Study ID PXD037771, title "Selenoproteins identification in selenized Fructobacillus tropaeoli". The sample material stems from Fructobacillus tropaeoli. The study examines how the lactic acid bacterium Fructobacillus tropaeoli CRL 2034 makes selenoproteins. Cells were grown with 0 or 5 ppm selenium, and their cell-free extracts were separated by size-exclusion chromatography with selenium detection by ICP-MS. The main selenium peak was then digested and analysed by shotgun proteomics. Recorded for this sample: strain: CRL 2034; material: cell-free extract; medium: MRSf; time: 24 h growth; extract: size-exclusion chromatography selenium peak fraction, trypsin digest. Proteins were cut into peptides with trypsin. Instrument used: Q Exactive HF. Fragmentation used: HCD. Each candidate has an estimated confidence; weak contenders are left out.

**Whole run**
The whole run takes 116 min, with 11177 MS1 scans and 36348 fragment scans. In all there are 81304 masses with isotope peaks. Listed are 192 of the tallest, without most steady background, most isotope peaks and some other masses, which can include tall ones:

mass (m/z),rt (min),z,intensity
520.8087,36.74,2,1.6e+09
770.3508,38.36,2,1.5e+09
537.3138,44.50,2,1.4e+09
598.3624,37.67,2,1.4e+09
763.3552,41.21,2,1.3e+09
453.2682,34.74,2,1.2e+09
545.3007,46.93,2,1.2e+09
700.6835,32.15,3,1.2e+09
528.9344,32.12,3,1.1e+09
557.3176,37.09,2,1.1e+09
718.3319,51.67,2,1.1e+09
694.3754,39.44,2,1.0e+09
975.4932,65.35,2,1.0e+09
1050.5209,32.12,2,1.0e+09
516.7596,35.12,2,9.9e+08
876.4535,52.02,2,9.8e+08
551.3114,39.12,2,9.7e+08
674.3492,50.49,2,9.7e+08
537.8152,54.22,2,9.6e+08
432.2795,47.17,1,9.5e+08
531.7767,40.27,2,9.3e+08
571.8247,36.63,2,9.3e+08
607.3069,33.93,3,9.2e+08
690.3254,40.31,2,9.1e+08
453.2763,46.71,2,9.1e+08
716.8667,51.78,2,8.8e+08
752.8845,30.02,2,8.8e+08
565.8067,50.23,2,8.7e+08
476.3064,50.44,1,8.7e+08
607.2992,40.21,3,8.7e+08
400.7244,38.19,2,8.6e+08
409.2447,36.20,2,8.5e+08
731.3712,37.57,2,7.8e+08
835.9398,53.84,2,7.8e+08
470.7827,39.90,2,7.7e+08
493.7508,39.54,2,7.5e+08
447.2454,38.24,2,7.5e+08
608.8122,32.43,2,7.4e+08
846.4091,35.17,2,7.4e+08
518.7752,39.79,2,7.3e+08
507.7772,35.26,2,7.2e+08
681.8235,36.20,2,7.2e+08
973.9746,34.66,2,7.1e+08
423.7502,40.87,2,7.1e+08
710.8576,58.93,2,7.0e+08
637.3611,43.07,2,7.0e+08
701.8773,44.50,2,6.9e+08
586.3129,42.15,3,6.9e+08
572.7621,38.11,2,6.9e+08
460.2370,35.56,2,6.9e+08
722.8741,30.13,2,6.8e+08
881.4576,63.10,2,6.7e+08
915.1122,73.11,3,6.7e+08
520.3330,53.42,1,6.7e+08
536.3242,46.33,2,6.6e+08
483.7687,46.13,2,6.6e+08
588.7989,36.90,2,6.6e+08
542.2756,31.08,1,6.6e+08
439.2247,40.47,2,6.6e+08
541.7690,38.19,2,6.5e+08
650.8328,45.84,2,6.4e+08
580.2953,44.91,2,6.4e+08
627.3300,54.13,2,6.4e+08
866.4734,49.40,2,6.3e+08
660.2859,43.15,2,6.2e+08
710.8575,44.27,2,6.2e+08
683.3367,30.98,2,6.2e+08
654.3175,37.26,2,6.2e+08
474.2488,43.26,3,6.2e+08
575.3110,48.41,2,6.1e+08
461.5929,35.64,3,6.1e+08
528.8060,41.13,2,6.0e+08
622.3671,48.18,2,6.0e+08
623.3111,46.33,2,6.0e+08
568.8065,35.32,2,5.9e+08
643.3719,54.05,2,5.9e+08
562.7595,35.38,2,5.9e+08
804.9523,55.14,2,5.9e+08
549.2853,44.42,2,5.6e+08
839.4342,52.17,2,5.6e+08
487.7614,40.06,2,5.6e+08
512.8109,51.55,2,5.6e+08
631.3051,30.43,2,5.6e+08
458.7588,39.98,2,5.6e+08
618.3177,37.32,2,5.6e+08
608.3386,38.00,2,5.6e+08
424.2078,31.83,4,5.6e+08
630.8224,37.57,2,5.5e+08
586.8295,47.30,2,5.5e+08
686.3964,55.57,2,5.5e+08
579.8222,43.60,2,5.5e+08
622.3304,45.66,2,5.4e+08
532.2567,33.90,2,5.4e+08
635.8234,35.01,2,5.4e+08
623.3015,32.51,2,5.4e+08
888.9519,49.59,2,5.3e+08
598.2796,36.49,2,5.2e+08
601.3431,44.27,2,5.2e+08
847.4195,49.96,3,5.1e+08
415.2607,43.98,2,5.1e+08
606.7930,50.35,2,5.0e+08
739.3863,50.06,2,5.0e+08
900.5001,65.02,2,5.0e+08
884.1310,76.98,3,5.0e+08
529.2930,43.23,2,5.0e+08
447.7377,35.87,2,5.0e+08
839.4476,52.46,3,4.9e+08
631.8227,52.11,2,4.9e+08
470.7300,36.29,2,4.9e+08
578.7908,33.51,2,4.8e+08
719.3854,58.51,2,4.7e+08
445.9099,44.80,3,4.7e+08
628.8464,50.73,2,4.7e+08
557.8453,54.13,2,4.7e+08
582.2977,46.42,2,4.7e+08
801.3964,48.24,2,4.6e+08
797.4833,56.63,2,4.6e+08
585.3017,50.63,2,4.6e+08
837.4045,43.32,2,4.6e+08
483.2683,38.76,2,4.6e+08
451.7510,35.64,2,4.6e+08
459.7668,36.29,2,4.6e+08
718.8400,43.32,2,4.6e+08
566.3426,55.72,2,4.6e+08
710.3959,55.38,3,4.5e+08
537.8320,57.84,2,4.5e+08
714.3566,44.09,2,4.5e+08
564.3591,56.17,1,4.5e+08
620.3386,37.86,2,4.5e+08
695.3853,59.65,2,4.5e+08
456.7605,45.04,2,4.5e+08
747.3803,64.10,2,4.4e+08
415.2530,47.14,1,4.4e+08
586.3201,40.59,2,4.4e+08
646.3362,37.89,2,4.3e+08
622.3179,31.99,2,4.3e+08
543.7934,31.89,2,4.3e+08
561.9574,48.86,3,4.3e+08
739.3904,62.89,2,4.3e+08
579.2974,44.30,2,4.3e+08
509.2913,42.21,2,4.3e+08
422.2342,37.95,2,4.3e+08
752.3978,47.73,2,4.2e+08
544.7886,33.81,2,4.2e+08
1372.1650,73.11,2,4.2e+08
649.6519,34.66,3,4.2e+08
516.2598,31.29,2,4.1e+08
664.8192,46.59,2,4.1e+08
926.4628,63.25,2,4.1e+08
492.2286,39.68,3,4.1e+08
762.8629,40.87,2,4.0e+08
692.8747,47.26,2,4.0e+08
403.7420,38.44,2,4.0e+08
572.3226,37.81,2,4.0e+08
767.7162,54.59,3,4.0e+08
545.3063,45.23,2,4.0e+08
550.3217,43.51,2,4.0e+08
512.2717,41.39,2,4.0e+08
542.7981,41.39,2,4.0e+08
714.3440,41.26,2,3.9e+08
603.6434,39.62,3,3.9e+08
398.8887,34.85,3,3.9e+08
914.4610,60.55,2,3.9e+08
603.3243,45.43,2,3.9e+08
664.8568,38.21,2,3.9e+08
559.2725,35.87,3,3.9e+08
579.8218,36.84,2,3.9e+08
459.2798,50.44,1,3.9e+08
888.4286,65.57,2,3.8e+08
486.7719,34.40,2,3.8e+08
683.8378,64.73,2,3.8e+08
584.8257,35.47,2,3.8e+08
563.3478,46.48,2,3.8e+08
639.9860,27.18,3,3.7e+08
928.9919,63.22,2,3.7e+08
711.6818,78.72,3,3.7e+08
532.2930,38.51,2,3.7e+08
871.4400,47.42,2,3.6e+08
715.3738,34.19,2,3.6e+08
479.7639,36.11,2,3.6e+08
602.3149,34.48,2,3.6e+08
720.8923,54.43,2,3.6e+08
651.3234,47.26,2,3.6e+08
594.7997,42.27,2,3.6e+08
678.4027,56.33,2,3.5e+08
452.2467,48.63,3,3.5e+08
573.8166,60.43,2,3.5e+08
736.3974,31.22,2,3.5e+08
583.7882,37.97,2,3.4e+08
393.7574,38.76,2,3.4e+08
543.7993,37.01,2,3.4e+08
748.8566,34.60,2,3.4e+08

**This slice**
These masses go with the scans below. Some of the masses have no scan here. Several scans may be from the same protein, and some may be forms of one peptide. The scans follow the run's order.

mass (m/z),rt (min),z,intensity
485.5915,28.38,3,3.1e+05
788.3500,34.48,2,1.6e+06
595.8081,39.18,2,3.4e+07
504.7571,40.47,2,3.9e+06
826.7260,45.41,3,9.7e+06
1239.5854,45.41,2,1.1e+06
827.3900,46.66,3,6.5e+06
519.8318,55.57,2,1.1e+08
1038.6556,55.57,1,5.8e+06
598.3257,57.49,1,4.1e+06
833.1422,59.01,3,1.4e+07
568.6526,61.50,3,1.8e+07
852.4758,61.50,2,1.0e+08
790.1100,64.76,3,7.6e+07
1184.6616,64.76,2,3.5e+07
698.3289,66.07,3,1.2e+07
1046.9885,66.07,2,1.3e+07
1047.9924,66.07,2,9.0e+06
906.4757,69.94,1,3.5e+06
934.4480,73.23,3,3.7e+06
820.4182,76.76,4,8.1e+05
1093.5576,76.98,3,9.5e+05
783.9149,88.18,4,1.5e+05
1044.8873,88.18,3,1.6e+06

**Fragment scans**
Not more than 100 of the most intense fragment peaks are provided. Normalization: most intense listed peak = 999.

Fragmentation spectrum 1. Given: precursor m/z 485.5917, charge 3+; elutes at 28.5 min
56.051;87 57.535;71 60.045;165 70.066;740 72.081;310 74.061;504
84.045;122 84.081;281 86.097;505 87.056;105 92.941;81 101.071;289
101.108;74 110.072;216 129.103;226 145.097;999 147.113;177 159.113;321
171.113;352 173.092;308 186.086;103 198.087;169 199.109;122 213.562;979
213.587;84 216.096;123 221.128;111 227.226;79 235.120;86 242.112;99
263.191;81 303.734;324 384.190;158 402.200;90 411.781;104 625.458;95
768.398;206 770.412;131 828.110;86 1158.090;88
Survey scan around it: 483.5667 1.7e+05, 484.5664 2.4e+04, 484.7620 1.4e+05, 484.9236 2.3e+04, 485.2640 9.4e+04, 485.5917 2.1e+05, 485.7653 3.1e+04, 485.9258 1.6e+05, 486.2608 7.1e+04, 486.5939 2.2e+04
Peaks accounted for:
- y1 +K, 147.113
- y1++, 74.061
- y3++ +AA, 145.097
- y8, 768.398
- b2 +TA, 173.092
- y1-H2O, 129.103
- b3-H2O, 242.112
- int NT-H2O, 198.087
- int NT, 216.096
- int PH, 235.120
- int SVNT, 402.200
- immonium S, 60.045
- immonium P, 70.066
- immonium V, 72.081
- immonium K-NH3, 84.081
- immonium L/I, 86.097
- immonium N, 87.056
- immonium K, 101.108
- immonium H, 110.072
Ranking:
* TASVNTIPHSTGAAK | 0.90
Source protein: Glyceraldehyde-3-phosphate dehydrogenase (gapA1, A0A3F3H9C5)

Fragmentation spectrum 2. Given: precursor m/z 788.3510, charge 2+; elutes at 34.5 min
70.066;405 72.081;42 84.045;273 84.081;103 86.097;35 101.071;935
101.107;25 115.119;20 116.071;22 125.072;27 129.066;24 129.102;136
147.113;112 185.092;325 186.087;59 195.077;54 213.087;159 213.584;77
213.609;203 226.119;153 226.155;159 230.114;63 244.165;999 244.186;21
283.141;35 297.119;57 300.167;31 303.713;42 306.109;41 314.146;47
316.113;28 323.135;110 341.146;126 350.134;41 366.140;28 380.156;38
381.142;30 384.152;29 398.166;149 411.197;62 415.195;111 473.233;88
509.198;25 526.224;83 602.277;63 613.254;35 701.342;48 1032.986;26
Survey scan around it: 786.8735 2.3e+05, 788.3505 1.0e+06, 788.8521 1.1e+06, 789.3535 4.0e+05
Peaks accounted for:
- y1 +K, 147.113
- y2 +P, 244.165
- y4 +ND, 473.233
- y5 +E, 602.277
- y6 +V, 701.342
- b2 +DP, 213.087
- b3 +Q, 341.146
- b4 +G, 398.166
- b5 +Q, 526.224
- b6 +S, 613.254
- y1-H2O, 129.102
- y2-H2O, 226.155
- b2-H2O, 195.077
- b3-H2O, 323.135
- b4-H2O, 380.156
- b4-NH3, 381.142
- b5-NH3, 509.198
- a2, 185.092
- int QG, 186.087
- int PQ, 226.119
- int PQG, 283.141
- int QGQ, 314.146
- int SFD, 350.134
- int PQGQ, 411.197
- immonium P, 70.066
- immonium V, 72.081
- immonium E-H2O, 84.045
- immonium K-NH3, 84.081
- immonium Q, 101.071
- immonium K, 101.107
Ranking:
* DPQGQSFDVENDPK | 0.99
Source protein: Contains bPH2 (Bacterial pleckstrin homology) domain (YdbT) (R53137_KAKDMLNK_00070, A0ABN9YIC7)

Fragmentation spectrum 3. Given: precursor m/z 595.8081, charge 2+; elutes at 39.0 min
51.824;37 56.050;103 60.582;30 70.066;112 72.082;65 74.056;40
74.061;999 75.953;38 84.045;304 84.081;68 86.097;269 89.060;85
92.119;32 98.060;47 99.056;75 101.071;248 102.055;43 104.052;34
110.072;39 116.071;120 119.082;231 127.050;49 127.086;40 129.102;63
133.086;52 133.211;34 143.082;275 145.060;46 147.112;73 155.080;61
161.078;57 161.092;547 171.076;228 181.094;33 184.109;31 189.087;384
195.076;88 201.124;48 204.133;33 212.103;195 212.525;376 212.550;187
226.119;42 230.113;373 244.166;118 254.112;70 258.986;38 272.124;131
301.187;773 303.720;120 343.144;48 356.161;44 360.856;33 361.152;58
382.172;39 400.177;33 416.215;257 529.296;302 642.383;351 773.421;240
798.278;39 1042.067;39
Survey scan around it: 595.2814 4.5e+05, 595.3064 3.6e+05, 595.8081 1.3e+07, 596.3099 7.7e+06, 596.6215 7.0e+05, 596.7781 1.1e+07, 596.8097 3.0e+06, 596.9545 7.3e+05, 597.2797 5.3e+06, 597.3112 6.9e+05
Peaks accounted for:
- y1 +K, 147.112
- y2 +P, 244.166
- y3 +G, 301.187
- y4 +D, 416.215
- y5 +L, 529.296
- y6 +I, 642.383
- y7 +M, 773.421
- b2 +TS, 189.087
- y1-H2O, 129.102
- b2-H2O, 171.076
- b3-H2O, 272.124
- b4-H2O, 400.177
- a1, 74.061
- a2, 161.092
- int GP-CO, 127.086
- int GP, 155.080
- int TQ-H2O, 212.103
- int TQ, 230.113
- int TQM-H2O, 343.144
- int TQM, 361.152
- immonium P, 70.066
- immonium Q-NH3, 84.045
- immonium K-NH3, 84.081
- immonium L/I, 86.097
- immonium Q, 101.071
- immonium M, 104.052
Ranking:
* TSTQMILDGPK | 0.99
Source protein: Glyceraldehyde-3-phosphate dehydrogenase (gapA1, A0A3F3H9C5)

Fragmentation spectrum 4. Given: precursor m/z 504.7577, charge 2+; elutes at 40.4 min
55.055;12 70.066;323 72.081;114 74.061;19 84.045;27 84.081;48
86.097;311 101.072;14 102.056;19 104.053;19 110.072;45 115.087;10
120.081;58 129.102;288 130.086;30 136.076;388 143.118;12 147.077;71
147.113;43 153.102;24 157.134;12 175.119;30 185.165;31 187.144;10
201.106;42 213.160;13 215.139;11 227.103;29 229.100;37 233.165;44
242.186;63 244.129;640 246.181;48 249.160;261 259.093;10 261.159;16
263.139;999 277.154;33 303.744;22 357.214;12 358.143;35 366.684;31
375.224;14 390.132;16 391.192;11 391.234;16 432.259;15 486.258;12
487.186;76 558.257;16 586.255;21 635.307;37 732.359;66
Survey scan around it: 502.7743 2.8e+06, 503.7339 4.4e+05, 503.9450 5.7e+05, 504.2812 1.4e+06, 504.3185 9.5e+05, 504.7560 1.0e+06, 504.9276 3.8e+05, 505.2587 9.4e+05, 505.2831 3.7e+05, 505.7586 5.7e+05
Peaks accounted for:
- y1 +K, 147.113
- y2 +V, 246.181
- y3 +E, 375.224
- y5 +ME, 635.307
- y6 +P, 732.359
- y6++, 366.684
- b2 +YL, 277.154
- y1-H2O, 129.102
- y1-NH3, 130.086
- y3-H2O, 357.214
- y4-H2O, 486.258
- a2, 249.160
- int PME, 358.143
- int MEE, 390.132
- int PMEE, 487.186
- int PMEEV, 586.255
- immonium P, 70.066
- immonium V, 72.081
- immonium E-H2O, 84.045
- immonium K-NH3, 84.081
- immonium L/I, 86.097
- immonium E, 102.056
- immonium M, 104.053
- immonium Y, 136.076
Ranking:
* YLPMEEVK | 0.99
Source protein: Contains bPH2 (Bacterial pleckstrin homology) domain (YdbT) (R53137_KAKDMLNK_00070, A0ABN9YIC7)

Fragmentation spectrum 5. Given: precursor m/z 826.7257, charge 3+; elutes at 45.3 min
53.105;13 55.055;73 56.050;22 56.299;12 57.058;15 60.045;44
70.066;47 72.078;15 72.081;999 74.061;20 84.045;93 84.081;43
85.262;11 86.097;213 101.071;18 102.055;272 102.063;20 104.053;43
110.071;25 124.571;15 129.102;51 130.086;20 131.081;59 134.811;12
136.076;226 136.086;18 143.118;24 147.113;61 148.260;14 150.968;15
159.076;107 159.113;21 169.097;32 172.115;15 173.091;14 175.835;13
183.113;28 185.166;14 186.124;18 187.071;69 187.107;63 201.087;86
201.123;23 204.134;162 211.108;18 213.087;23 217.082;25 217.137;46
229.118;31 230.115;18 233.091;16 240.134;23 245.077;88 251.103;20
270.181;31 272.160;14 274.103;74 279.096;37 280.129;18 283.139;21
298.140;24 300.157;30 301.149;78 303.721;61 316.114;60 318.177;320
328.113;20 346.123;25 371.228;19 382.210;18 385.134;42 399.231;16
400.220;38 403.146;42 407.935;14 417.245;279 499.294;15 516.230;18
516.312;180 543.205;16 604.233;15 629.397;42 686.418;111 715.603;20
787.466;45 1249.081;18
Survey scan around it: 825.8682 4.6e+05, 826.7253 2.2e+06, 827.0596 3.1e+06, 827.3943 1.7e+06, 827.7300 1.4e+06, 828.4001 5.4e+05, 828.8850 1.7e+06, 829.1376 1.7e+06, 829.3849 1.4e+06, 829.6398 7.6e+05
Peaks accounted for:
- y1 +K, 147.113
- y1++, 74.061
- y2 +G, 204.134
- y3 +N, 318.177
- y4 +V, 417.245
- y5 +V, 516.312
- y6 +I, 629.397
- y7 +G, 686.418
- y8 +T, 787.466
- b2 +YD, 279.096
- b5 +STH, 604.233
- y1-H2O, 129.102
- y1-NH3, 130.086
- y2-H2O, 186.124
- y2-NH3, 187.107
- y3-NH3, 301.149
- y4-H2O, 399.231
- y4-NH3, 400.220
- a2, 251.103
- int GT-CO, 131.081
- int GT, 159.076
- int AE-CO, 173.091
- int DA, 187.071
- int AE, 201.087
- int LD-CO, 201.123
- int DE-CO, 217.082
- int LD, 229.118
- int DE, 245.077
- int GIV, 270.181
- int GTL, 272.160
- int SAD, 274.103
- int LDA, 300.157
- int DAE, 316.114
- int DET-H2O, 328.113
- int DET, 346.123
- int TGIV, 371.228
- int SADE, 403.146
- immonium S, 60.045
- immonium V, 72.081
- immonium E-H2O, 84.045
- immonium K-NH3, 84.081
- immonium L/I, 86.097
- immonium E, 102.055
- immonium H, 110.071
- immonium Y, 136.076
Ranking:
* YDSTHGTLDAEVSADETGIVVNGK | 0.90
Source protein: Glyceraldehyde-3-phosphate dehydrogenase (gapA1, A0A3F3H9C5)

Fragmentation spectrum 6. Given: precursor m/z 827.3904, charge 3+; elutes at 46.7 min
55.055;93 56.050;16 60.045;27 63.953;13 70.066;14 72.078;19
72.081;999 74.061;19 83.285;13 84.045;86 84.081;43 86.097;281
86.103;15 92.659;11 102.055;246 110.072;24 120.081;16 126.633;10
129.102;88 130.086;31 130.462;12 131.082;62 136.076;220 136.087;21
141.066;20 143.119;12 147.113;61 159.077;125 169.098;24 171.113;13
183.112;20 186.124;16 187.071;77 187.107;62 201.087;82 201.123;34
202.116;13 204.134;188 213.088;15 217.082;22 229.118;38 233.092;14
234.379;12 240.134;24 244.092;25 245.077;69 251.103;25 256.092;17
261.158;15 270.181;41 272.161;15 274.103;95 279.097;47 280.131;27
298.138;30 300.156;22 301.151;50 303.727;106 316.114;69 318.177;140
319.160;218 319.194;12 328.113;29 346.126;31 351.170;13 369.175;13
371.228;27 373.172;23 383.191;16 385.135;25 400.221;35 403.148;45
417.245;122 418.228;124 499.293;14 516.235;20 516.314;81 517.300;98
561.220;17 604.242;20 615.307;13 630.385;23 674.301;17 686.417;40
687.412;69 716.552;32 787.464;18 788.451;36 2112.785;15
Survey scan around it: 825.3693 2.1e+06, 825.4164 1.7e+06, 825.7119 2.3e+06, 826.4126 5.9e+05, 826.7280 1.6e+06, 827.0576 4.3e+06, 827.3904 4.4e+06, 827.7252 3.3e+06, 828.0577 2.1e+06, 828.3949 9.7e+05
Peaks accounted for:
- y1 +K, 147.113
- y1++, 74.061
- y2 +G, 204.134
- y3 +N(+0.98), 319.160
- y4 +V, 418.228
- y5 +V, 517.300
- y6 +I, 630.385
- y7 +G, 687.412
- y8 +T, 788.451
- b2 +YD, 279.097
- b5 +STH, 604.242
- y1-H2O, 129.102
- y1-NH3, 130.086
- y2-H2O, 186.124
- y2-NH3, 187.107
- y3-H2O, 301.151
- y4-H2O, 400.221
- a2, 251.103
- int GT-CO, 131.082
- int GT-H2O, 141.066
- int GI-CO, 143.119
- int GT, 159.077
- int GI, 171.113
- int DA, 187.071
- int AE, 201.087
- int LD-CO, 201.123
- int DE-CO, 217.082
- int LD, 229.118
- int DE, 245.077
- int SAD-H2O, 256.092
- int GIV, 270.181
- int GTL, 272.161
- int SAD, 274.103
- int LDA, 300.156
- int DAE, 316.114
- int DET-H2O, 328.113
- int DET, 346.126
- int TGIV, 371.228
- int VSAD, 373.172
- int SADE, 403.148
- immonium S, 60.045
- immonium V, 72.081
- immonium E-H2O, 84.045
- immonium K-NH3, 84.081
- immonium L/I, 86.097
- immonium E, 102.055
- immonium H, 110.072
- immonium Y, 136.076
Ranking:
* YDSTHGTLDAEVSADETGIVVN(+0.98)GK isolated at M+1 | 0.85
Source protein: Glyceraldehyde-3-phosphate dehydrogenase (gapA1, A0A3F3H9C5)

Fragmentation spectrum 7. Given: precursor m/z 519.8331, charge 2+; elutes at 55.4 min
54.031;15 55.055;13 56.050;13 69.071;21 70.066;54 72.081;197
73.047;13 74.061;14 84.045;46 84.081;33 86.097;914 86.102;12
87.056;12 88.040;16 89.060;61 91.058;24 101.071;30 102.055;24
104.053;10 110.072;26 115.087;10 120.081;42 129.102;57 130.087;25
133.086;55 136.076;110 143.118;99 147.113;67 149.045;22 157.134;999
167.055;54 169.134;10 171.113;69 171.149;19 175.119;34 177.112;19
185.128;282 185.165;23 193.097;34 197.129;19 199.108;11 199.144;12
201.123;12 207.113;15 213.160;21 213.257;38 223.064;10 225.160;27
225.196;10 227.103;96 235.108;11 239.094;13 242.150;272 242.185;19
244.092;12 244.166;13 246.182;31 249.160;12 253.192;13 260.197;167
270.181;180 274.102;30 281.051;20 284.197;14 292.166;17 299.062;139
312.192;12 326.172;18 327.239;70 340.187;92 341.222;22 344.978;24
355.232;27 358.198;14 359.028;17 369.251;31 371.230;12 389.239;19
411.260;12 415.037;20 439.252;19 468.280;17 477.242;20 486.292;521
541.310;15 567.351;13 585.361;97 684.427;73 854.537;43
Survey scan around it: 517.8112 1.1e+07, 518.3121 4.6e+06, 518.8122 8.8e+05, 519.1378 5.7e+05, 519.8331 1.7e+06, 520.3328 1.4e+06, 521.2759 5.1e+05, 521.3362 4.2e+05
Peaks accounted for:
- y1 +K, 147.113
- y2 +L, 260.197
- y3 +E, 389.239
- y4 +P, 486.292
- y5 +V, 585.361
- y6 +V, 684.427
- y8 +GL, 854.537
- b2 +AI, 185.128
- b3 +G, 242.150
- b4 +L, 355.232
- y1-H2O, 129.102
- y1-NH3, 130.087
- y2-H2O, 242.185
- y3-H2O, 371.230
- y4-H2O, 468.280
- y5-H2O, 567.351
- a2, 157.134
- a4, 327.239
- int IG-CO, 143.118
- int VP-CO, 169.134
- int IG, 171.113
- int VV-CO, 171.149
- int LV-CO, 185.165
- int VP, 197.129
- int PE-CO, 199.108
- int VV, 199.144
- int LV, 213.160
- int PE, 227.103
- int GLV, 270.181
- int IGL, 284.197
- int VPE, 326.172
- int PEL, 340.187
- int GLVV, 369.251
- int VPEL, 439.252
- immonium P, 70.066
- immonium V, 72.081
- immonium E-H2O, 84.045
- immonium K-NH3, 84.081
- immonium L/I, 86.097
- immonium E, 102.055
Ranking:
* AIGLVVPELK | 0.99
Source protein: Glyceraldehyde-3-phosphate dehydrogenase (gapA1, A0A3F3H9C5)

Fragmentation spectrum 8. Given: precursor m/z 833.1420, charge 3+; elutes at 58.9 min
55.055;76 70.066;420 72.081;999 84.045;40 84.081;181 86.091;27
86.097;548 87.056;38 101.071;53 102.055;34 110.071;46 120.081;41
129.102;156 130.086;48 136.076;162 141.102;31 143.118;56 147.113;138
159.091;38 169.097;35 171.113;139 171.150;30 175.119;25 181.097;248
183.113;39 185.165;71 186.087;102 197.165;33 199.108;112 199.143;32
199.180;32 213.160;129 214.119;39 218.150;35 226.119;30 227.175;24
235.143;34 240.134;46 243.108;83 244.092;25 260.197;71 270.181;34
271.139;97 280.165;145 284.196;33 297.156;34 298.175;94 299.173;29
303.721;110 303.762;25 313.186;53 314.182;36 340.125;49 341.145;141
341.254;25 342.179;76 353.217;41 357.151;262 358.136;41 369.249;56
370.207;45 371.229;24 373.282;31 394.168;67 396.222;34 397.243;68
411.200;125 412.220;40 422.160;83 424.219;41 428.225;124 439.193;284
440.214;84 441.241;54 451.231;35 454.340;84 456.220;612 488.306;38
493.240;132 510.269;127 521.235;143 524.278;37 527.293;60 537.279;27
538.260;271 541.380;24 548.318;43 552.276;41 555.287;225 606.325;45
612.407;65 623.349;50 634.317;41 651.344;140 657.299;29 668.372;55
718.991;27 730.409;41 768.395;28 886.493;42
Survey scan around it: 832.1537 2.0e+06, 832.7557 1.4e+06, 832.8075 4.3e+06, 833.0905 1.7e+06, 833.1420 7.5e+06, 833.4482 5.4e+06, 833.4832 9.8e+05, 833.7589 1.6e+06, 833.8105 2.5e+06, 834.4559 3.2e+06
Peaks accounted for:
- y1 +K, 147.113
- y2 +L, 260.197
- y3 +I, 373.282
- y4 +D, 488.306
- y6 +NQ, 730.409
- y8 +GV, 886.493
- b3 +KVL, 341.254
- b4 +I, 454.340
- b5 +S, 541.380
- b6 +A, 612.407
- y1-H2O, 129.102
- y1-NH3, 130.086
- int PAG, 226.119
- int APA, 240.134
- int AGD, 244.092
- int GVN, 271.139
- int VPT-H2O, 280.165
- int APAG, 297.156
- int VPT, 298.175
- int PAGD, 341.145
- int VNQ, 342.179
- int NQD, 358.136
- int VPTV, 397.243
- int PAGDV, 440.214
- immonium P, 70.066
- immonium V, 72.081
- immonium Q-NH3, 84.045
- immonium K-NH3, 84.081
- immonium L/I, 86.097
- immonium N, 87.056
- immonium Q, 101.071
- immonium Y, 136.076
Ranking:
* KVLISAPAGDVPTVVYGVNQDILK isolated at M+1 | 0.55
Source protein: Glyceraldehyde-3-phosphate dehydrogenase (gapA1, A0A3F3H9C5), if the peptide is right

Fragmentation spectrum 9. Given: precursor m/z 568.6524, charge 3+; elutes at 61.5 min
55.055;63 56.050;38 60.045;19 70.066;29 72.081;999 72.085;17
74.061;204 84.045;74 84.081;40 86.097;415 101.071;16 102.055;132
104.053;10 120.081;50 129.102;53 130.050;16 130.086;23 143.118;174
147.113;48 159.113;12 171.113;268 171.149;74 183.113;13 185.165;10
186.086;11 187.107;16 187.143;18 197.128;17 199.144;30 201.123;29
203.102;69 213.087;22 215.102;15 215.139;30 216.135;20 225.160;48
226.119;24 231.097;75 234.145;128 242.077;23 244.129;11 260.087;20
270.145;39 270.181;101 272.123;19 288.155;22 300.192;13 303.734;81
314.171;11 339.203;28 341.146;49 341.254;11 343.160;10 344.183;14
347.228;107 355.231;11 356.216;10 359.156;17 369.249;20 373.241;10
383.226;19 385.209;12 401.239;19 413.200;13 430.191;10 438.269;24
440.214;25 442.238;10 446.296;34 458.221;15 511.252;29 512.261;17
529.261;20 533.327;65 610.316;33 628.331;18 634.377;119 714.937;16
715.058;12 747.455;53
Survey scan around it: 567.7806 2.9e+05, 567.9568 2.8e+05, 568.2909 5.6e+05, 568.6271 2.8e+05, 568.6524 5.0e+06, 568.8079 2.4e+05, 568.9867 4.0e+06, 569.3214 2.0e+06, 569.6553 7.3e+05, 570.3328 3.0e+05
Peaks accounted for:
- y1 +K, 147.113
- y1++, 74.061
- y2 +S, 234.145
- y3 +L, 347.228
- y4 +V, 446.296
- y5 +S, 533.327
- y6 +T, 634.377
- y7 +L, 747.455
- b2 +VA, 171.113
- b3 +V, 270.181
- b4 +V, 369.249
- b7 +DGS, 628.331
- y1-H2O, 129.102
- y1-NH3, 130.086
- y2-H2O, 216.135
- y4-NH3++, 215.139
- b7-H2O, 610.316
- a2, 143.118
- a4, 341.254
- int SV-CO, 159.113
- int VV-CO, 171.149
- int VT-H2O, 183.113
- int SV, 187.107
- int VV, 199.144
- int VT, 201.123
- int TE-CO, 203.102
- int TE-H2O, 213.087
- int VD, 215.102
- int GSV-H2O, 226.119
- int TE, 231.097
- int DGS-H2O, 242.077
- int GSV, 244.129
- int DGS, 260.087
- int SVT-H2O, 270.145
- int VDG, 272.123
- int SVT, 288.155
- int SVL, 300.192
- int VVD, 314.171
- int TEL, 344.183
- int VDGS, 359.156
- int AVVD, 385.209
- int LTSV, 401.239
- immonium S, 60.045
- immonium V, 72.081
- immonium E-H2O, 84.045
- immonium K-NH3, 84.081
- immonium L/I, 86.097
- immonium E, 102.055
Ranking:
* VAVVDGSVTELTSVLSK | 0.99
Source protein: Glyceraldehyde-3-phosphate dehydrogenase (gapA1, A0A3F3H9C5)

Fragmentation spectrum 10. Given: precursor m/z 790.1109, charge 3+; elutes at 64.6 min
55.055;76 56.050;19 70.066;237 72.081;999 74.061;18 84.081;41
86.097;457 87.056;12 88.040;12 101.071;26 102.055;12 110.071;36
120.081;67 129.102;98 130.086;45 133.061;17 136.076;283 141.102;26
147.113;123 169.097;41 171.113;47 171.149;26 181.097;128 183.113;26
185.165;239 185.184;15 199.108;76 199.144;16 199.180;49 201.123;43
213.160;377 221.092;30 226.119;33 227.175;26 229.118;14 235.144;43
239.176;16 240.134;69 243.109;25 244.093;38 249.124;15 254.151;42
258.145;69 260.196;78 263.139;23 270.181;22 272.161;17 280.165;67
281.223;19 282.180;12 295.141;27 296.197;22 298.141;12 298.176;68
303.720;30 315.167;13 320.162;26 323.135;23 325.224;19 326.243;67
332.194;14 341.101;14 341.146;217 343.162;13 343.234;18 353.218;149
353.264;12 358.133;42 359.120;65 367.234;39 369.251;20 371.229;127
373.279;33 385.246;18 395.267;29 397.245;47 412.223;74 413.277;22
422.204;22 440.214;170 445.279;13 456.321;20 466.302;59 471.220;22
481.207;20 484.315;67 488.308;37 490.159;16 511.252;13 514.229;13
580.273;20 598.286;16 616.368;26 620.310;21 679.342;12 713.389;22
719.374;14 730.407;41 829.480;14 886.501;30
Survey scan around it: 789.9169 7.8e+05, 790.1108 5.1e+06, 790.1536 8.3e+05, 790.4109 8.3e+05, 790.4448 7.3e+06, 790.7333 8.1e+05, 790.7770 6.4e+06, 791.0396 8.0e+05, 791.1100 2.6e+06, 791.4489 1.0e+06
Peaks accounted for:
- y1 +K, 147.113
- y1++, 74.061
- y2 +L, 260.196
- y3 +I, 373.279
- y4 +D, 488.308
- y5 +Q, 616.368
- y6 +N, 730.407
- y7 +V, 829.480
- y8 +G, 886.501
- b2 +VL, 213.160
- b3 +I, 326.243
- b4 +S, 413.277
- b5 +A, 484.315
- y1-H2O, 129.102
- y1-NH3, 130.086
- y6-NH3, 713.389
- b4-H2O, 395.267
- b5-H2O, 466.302
- a2, 185.165
- a5, 456.321
- int AP-CO, 141.102
- int AP, 169.097
- int PT-CO, 171.113
- int VV-CO, 171.149
- int PT-H2O, 181.097
- int IS-H2O, 183.113
- int PT, 199.108
- int VV, 199.144
- int LI-CO, 199.180
- int IS, 201.123
- int YG, 221.092
- int PAG, 226.119
- int LI, 227.175
- int DI, 229.118
- int VY-CO, 235.144
- int APA, 240.134
- int NQ, 243.109
- int QD, 244.093
- int ISA-H2O, 254.151
- int VY, 263.139
- int ISA, 272.161
- int VPT-H2O, 280.165
- int VPT, 298.176
- int VYG, 320.162
- int PAGD, 341.146
- int AGDV, 343.162
- int NQD, 358.133
- int LISA, 385.246
- int VPTV, 397.245
- int PAGDV, 440.214
- int NQDI, 471.220
- immonium P, 70.066
- immonium V, 72.081
- immonium K-NH3, 84.081
- immonium L/I, 86.097
- immonium N, 87.056
- immonium D, 88.040
- immonium Q, 101.071
- immonium Y, 136.076
Ranking:
* VLISAPAGDVPTVVYGVNQDILK | 0.99
Source protein: Glyceraldehyde-3-phosphate dehydrogenase (gapA1, A0A3F3H9C5)

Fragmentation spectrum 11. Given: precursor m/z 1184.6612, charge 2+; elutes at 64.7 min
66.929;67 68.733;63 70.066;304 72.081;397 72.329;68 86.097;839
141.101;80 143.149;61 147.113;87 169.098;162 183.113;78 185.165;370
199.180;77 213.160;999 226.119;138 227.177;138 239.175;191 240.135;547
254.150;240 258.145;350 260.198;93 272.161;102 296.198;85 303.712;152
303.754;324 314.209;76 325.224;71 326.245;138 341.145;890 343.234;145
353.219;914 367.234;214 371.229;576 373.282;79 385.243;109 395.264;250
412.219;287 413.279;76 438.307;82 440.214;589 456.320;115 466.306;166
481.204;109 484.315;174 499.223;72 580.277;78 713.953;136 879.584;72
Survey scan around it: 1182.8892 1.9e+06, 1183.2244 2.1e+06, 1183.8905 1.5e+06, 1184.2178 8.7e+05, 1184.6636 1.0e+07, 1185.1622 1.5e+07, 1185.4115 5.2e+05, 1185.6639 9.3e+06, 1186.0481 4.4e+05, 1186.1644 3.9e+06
The same neutral mass as scan 10, in a different charge state and at about the same time. The peaks in common include scan 10's b2, b3, b4, b5, y1, y2 and y3.
Peaks accounted for:
- y1 +K, 147.113
- y2 +L, 260.198
- y3 +I, 373.282
- b2 +VL, 213.160
- b3 +I, 326.245
- b4 +S, 413.279
- b5 +A, 484.315
- b4-H2O, 395.264
- b5-H2O, 466.306
- a2, 185.165
- a5, 456.320
- int PAG, 226.119
- int APA, 240.135
- int ISA-H2O, 254.150
- int ISA, 272.161
- int LIS-H2O, 296.198
- int LIS, 314.209
- int PAGD, 341.145
- int LISA, 385.243
- int PAGDV, 440.214
- immonium P, 70.066
- immonium V, 72.081
- immonium L/I, 86.097
Ranking:
* VLISAPAGDVPTVVYGVNQDILK | 0.90
Source protein: Glyceraldehyde-3-phosphate dehydrogenase (gapA1, A0A3F3H9C5)

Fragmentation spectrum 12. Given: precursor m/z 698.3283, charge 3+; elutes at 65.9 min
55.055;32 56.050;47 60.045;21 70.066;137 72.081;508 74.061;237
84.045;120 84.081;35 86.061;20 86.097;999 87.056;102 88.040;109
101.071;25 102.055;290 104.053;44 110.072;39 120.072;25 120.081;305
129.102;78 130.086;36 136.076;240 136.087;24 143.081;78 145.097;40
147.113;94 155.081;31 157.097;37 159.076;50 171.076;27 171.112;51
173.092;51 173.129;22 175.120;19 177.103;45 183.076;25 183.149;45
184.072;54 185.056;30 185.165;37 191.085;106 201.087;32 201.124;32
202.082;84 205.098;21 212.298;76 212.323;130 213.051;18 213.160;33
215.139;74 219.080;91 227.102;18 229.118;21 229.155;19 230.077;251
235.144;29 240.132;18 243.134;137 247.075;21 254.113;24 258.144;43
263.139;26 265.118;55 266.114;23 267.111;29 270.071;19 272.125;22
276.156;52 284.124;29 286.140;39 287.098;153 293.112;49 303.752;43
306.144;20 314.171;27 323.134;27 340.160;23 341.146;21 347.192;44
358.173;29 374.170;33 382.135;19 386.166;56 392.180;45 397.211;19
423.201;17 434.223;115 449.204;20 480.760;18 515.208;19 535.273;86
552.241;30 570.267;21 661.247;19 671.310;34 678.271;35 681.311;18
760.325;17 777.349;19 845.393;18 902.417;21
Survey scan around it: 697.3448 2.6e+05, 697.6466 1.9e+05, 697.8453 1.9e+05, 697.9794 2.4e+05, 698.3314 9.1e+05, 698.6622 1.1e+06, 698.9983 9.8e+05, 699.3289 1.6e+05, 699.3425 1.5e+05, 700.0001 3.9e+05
Peaks accounted for:
- y1 +K, 147.113
- y1++, 74.061
- y2 +E, 276.156
- y3 +A, 347.192
- y4 +S, 434.223
- y5 +T, 535.273
- y7 +FY, 845.393
- y7++, 423.201
- y8 +G, 902.417
- b2 +ND, 230.077
- b3 +G, 287.098
- b4 +V, 386.166
- b5 +E, 515.208
- b6 +Y, 678.271
- b7 +V, 777.349
- y1-H2O, 129.102
- y1-NH3, 130.086
- y2-H2O, 258.144
- y6-NH3, 681.311
- b2-NH3, 213.051
- b3-NH3, 270.071
- b6-NH3, 661.247
- a1, 87.056
- a2, 202.082
- a4, 358.173
- int AT-CO, 145.097
- int AT-H2O, 155.081
- int GV, 157.097
- int TG, 159.076
- int AT, 173.092
- int GF-CO, 177.103
- int EA-H2O, 183.076
- int VL-CO, 185.165
- int EA, 201.087
- int VE-CO, 201.124
- int GF, 205.098
- int VL, 213.160
- int LE-CO, 215.139
- int VE, 229.118
- int YV-CO, 235.144
- int LE, 243.134
- int YV, 263.139
- int YT, 265.118
- int DGV, 272.125
- int GVE, 286.140
- int EY, 293.112
- int TGF, 306.144
- int LEA, 314.171
- int VEY-H2O, 374.170
- int VEY, 392.180
- int GVEY, 449.204
- immonium S, 60.045
- immonium V, 72.081
- immonium E-H2O, 84.045
- immonium K-NH3, 84.081
- immonium L/I, 86.097
- immonium D, 88.040
- immonium E, 102.055
- immonium F, 120.081
- immonium Y, 136.076
Ranking:
* NDGVEYVLEATGFYTSAEK | 0.99
Source protein: Glyceraldehyde-3-phosphate dehydrogenase (gapA1, A0A3F3H9C5)

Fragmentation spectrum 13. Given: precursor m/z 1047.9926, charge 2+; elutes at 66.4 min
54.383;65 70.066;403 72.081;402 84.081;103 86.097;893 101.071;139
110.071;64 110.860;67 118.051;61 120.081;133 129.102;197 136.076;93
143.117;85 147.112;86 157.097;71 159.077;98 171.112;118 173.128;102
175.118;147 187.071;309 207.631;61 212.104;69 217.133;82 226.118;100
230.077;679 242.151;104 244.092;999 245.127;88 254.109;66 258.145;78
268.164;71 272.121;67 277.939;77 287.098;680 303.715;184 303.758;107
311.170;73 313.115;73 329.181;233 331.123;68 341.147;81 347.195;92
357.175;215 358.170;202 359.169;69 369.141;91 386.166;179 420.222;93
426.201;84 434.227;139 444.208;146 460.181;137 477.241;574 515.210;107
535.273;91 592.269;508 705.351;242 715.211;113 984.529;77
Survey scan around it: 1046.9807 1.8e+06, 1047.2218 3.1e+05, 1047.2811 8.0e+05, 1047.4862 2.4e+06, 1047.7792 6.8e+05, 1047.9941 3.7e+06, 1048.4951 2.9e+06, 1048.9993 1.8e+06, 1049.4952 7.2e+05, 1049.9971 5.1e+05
Peaks accounted for:
- y1 +K, 147.112
- y3 +AE, 347.195
- y4 +S, 434.227
- y5 +T, 535.273
- b2 +ND, 230.077
- b3 +G, 287.098
- b4 +V, 386.166
- b5 +E, 515.210
- y1-H2O, 129.102
- y2-H2O, 258.145
- y3-H2O, 329.181
- b4-NH3, 369.141
- a4, 358.170
- immonium V, 72.081
- immonium K-NH3, 84.081
- immonium L/I, 86.097
- immonium F, 120.081
- immonium Y, 136.076
Ranking:
* NDGVEYVLEATGFYTSAEK isolated at M+2 | 0.90
Source protein: Glyceraldehyde-3-phosphate dehydrogenase (gapA1, A0A3F3H9C5)

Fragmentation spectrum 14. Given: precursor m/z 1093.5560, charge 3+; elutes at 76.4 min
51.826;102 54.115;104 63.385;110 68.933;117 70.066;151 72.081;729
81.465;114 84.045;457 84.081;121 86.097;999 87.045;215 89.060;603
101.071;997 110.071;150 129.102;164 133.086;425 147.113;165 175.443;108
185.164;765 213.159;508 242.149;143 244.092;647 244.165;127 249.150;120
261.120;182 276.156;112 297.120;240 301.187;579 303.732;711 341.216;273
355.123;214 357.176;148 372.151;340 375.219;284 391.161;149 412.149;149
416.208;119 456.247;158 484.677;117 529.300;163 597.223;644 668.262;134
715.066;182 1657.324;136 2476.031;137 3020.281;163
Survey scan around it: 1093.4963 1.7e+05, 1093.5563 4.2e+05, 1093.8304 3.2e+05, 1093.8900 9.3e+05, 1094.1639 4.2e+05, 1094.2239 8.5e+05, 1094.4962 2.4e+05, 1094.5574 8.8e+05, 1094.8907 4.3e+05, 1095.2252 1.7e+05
Compared with scan 3, this peptide measures about 2088.04 Da heavier. Shared peaks include scan 3's y1, y2, y3, y4 and y5.
Peaks accounted for:
- y1 +K, 147.113
- y2 +P, 244.165
- y3 +G, 301.187
- y4 +D, 416.208
- y5 +L, 529.300
- b2 +VL, 213.159
- b3 +Q, 341.216
- b4 +D, 456.247
- y1-H2O, 129.102
- a2, 185.164
- int LQD, 357.176
- int QDQ, 372.151
- int DQF, 391.161
- immonium P, 70.066
- immonium V, 72.081
- immonium E-H2O, 84.045
- immonium K-NH3, 84.081
- immonium L/I, 86.097
- immonium Q, 101.071
- immonium H, 110.071
Ranking:
* VLQDQFGVEVATMTTIHAFTSTQMILDGPK | 0.90
Source protein: Glyceraldehyde-3-phosphate dehydrogenase (gapA1, A0A3F3H9C5)

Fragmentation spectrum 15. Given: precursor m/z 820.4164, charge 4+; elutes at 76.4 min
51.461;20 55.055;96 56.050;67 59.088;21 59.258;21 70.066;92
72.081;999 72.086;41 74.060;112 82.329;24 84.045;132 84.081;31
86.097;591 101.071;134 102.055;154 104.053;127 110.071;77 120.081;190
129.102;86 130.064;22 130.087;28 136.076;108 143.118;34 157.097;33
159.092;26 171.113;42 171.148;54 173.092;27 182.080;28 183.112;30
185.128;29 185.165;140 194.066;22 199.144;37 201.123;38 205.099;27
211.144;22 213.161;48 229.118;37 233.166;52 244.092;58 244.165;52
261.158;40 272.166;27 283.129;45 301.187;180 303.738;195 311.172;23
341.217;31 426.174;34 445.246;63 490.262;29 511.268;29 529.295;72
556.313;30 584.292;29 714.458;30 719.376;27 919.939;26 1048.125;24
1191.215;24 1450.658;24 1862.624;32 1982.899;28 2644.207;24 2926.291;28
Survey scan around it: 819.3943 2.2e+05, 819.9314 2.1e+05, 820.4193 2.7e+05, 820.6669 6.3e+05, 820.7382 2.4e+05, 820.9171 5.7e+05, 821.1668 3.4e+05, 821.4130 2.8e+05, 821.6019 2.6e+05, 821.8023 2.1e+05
The same neutral mass as scan 14, in a different charge state and at about the same time. The peaks in common include that scan's b2, b3, y2, y3 and y5.
Peaks accounted for:
- y1++ +K, 74.060
- y2 +P, 244.165
- y3 +G, 301.187
- y5 +LD, 529.295
- b2 +VL, 213.161
- b3 +Q, 341.217
- b5 +DQ, 584.292
- y1-H2O, 129.102
- y1-NH3, 130.087
- a2, 185.165
- int VA-CO, 143.118
- int GV, 157.097
- int VA, 171.113
- int AT, 173.092
- int VE-CO, 201.123
- int FG, 205.099
- int VE, 229.118
- int QD, 244.092
- immonium P, 70.066
- immonium V, 72.081
- immonium E-H2O, 84.045
- immonium K-NH3, 84.081
- immonium L/I, 86.097
- immonium Q, 101.071
- immonium E, 102.055
- immonium M, 104.053
- immonium H, 110.071
- immonium F, 120.081
Ranking:
* VLQDQFGVEVATMTTIHAFTSTQMILDGPK | 0.60
Source protein: Glyceraldehyde-3-phosphate dehydrogenase (gapA1, A0A3F3H9C5), if the peptide is right

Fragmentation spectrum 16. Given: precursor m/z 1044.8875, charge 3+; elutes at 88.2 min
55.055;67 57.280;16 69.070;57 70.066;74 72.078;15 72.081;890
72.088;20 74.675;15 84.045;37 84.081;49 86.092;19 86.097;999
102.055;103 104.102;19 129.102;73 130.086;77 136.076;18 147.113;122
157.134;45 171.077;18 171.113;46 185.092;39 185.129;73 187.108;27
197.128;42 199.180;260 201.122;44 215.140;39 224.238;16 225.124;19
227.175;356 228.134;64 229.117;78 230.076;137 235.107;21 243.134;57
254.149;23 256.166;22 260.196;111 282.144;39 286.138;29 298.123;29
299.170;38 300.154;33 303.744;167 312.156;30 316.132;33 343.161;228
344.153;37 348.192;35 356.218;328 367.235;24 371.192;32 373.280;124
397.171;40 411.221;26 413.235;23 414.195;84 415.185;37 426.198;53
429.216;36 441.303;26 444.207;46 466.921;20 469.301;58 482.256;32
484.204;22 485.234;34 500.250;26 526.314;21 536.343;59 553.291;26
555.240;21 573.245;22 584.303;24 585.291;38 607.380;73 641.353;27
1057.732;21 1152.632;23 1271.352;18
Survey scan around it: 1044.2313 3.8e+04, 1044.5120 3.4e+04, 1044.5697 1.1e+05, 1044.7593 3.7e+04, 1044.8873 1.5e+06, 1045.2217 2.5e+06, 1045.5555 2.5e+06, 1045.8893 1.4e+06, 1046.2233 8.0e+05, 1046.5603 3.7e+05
Peaks accounted for:
- y1 +K, 147.113
- y2 +L, 260.196
- y3 +L, 373.280
- y4 +Y, 536.343
- y5 +A, 607.380
- b2 +IL, 227.175
- b3 +E, 356.218
- b4 +L, 469.301
- b6 +GD, 641.353
- y1-H2O, 129.102
- y1-NH3, 130.086
- a2, 199.180
- a4, 441.303
- int AI-CO, 157.134
- int LG, 171.113
- int SP, 185.092
- int AI, 185.129
- int LT-H2O, 197.128
- int VE-CO, 201.122
- int LT, 215.140
- int LE-H2O, 225.124
- int IN, 228.134
- int VE, 229.117
- int ND, 230.076
- int AY, 235.107
- int LE, 243.134
- int AAI, 256.166
- int ELG-H2O, 282.144
- int LGD, 286.138
- int PSM-H2O, 298.123
- int AIN, 299.170
- int ELG, 300.154
- int PSM, 316.132
- int IND, 343.161
- int LAY, 348.192
- int EVAA, 371.192
- int AIND, 414.195
- int PSML, 429.216
- int NDLT, 444.207
- int PSMLA, 500.250
- immonium P, 70.066
- immonium V, 72.081
- immonium E-H2O, 84.045
- immonium K-NH3, 84.081
- immonium L/I, 86.097
- immonium E, 102.055
- immonium Y, 136.076
Ranking:
* ILELGDSAADVEVAAINDLTSPSMLAYLLK | 0.90
Source protein: Glyceraldehyde-3-phosphate dehydrogenase (gapA1, A0A3F3H9C5)

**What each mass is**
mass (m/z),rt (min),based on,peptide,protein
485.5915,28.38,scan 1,TASVNTIPHSTGAAK,gapA1
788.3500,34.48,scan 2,DPQGQSFDVENDPK,Contains bPH2 (Bacterial pleckstrin homology) domain (YdbT) (A0ABN9YIC7)
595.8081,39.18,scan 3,TSTQMILDGPK,gapA1
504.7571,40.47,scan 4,YLPMEEVK,Contains bPH2 (Bacterial pleckstrin homology) domain (YdbT) (A0ABN9YIC7)
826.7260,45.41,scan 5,YDSTHGTLDAEVSADETGIVVNGK,gapA1
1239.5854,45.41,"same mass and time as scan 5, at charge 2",YDSTHGTLDAEVSADETGIVVNGK,gapA1
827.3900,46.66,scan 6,YDSTHGTLDAEVSADETGIVVN(+0.98)GK isolated at M+1,gapA1
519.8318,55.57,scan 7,AIGLVVPELK,gapA1
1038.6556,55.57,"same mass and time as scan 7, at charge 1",AIGLVVPELK,gapA1
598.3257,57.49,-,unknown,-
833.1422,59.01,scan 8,KVLISAPAGDVPTVVYGVNQDILK isolated at M+1 (uncertain),"gapA1, if the peptide is right"
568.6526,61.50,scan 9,VAVVDGSVTELTSVLSK,gapA1
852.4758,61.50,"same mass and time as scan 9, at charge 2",VAVVDGSVTELTSVLSK,gapA1
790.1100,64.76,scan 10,VLISAPAGDVPTVVYGVNQDILK,gapA1
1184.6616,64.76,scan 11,VLISAPAGDVPTVVYGVNQDILK,gapA1
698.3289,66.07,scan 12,NDGVEYVLEATGFYTSAEK,gapA1
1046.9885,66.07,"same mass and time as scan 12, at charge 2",NDGVEYVLEATGFYTSAEK,gapA1
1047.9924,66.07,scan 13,NDGVEYVLEATGFYTSAEK isolated at M+2,gapA1
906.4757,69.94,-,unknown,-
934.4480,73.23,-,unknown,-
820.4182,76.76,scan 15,VLQDQFGVEVATMTTIHAFTSTQMILDGPK (uncertain),"gapA1, if the peptide is right"
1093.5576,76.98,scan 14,VLQDQFGVEVATMTTIHAFTSTQMILDGPK,gapA1
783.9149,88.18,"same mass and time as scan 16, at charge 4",ILELGDSAADVEVAAINDLTSPSMLAYLLK,gapA1
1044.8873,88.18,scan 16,ILELGDSAADVEVAAINDLTSPSMLAYLLK,gapA1

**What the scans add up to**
- Scans 1, 3, 5, 6, 7, 9, 10, 11, 12, 13, 14 and 16: 9 peptides of Glyceraldehyde-3-phosphate dehydrogenase (gapA1, A0A3F3H9C5). These scans cover residues 21-74, 92-110, 122-144, 166-195, 204-228 and 238-254 of its 336 residues. Scans 8 and 15 may belong here too.
- Scans 2 and 4: 2 peptides of Contains bPH2 (Bacterial pleckstrin homology) domain (YdbT) (R53137_KAKDMLNK_00070, A0ABN9YIC7). These scans cover residues 172-185 and 509-516 of its 526 residues.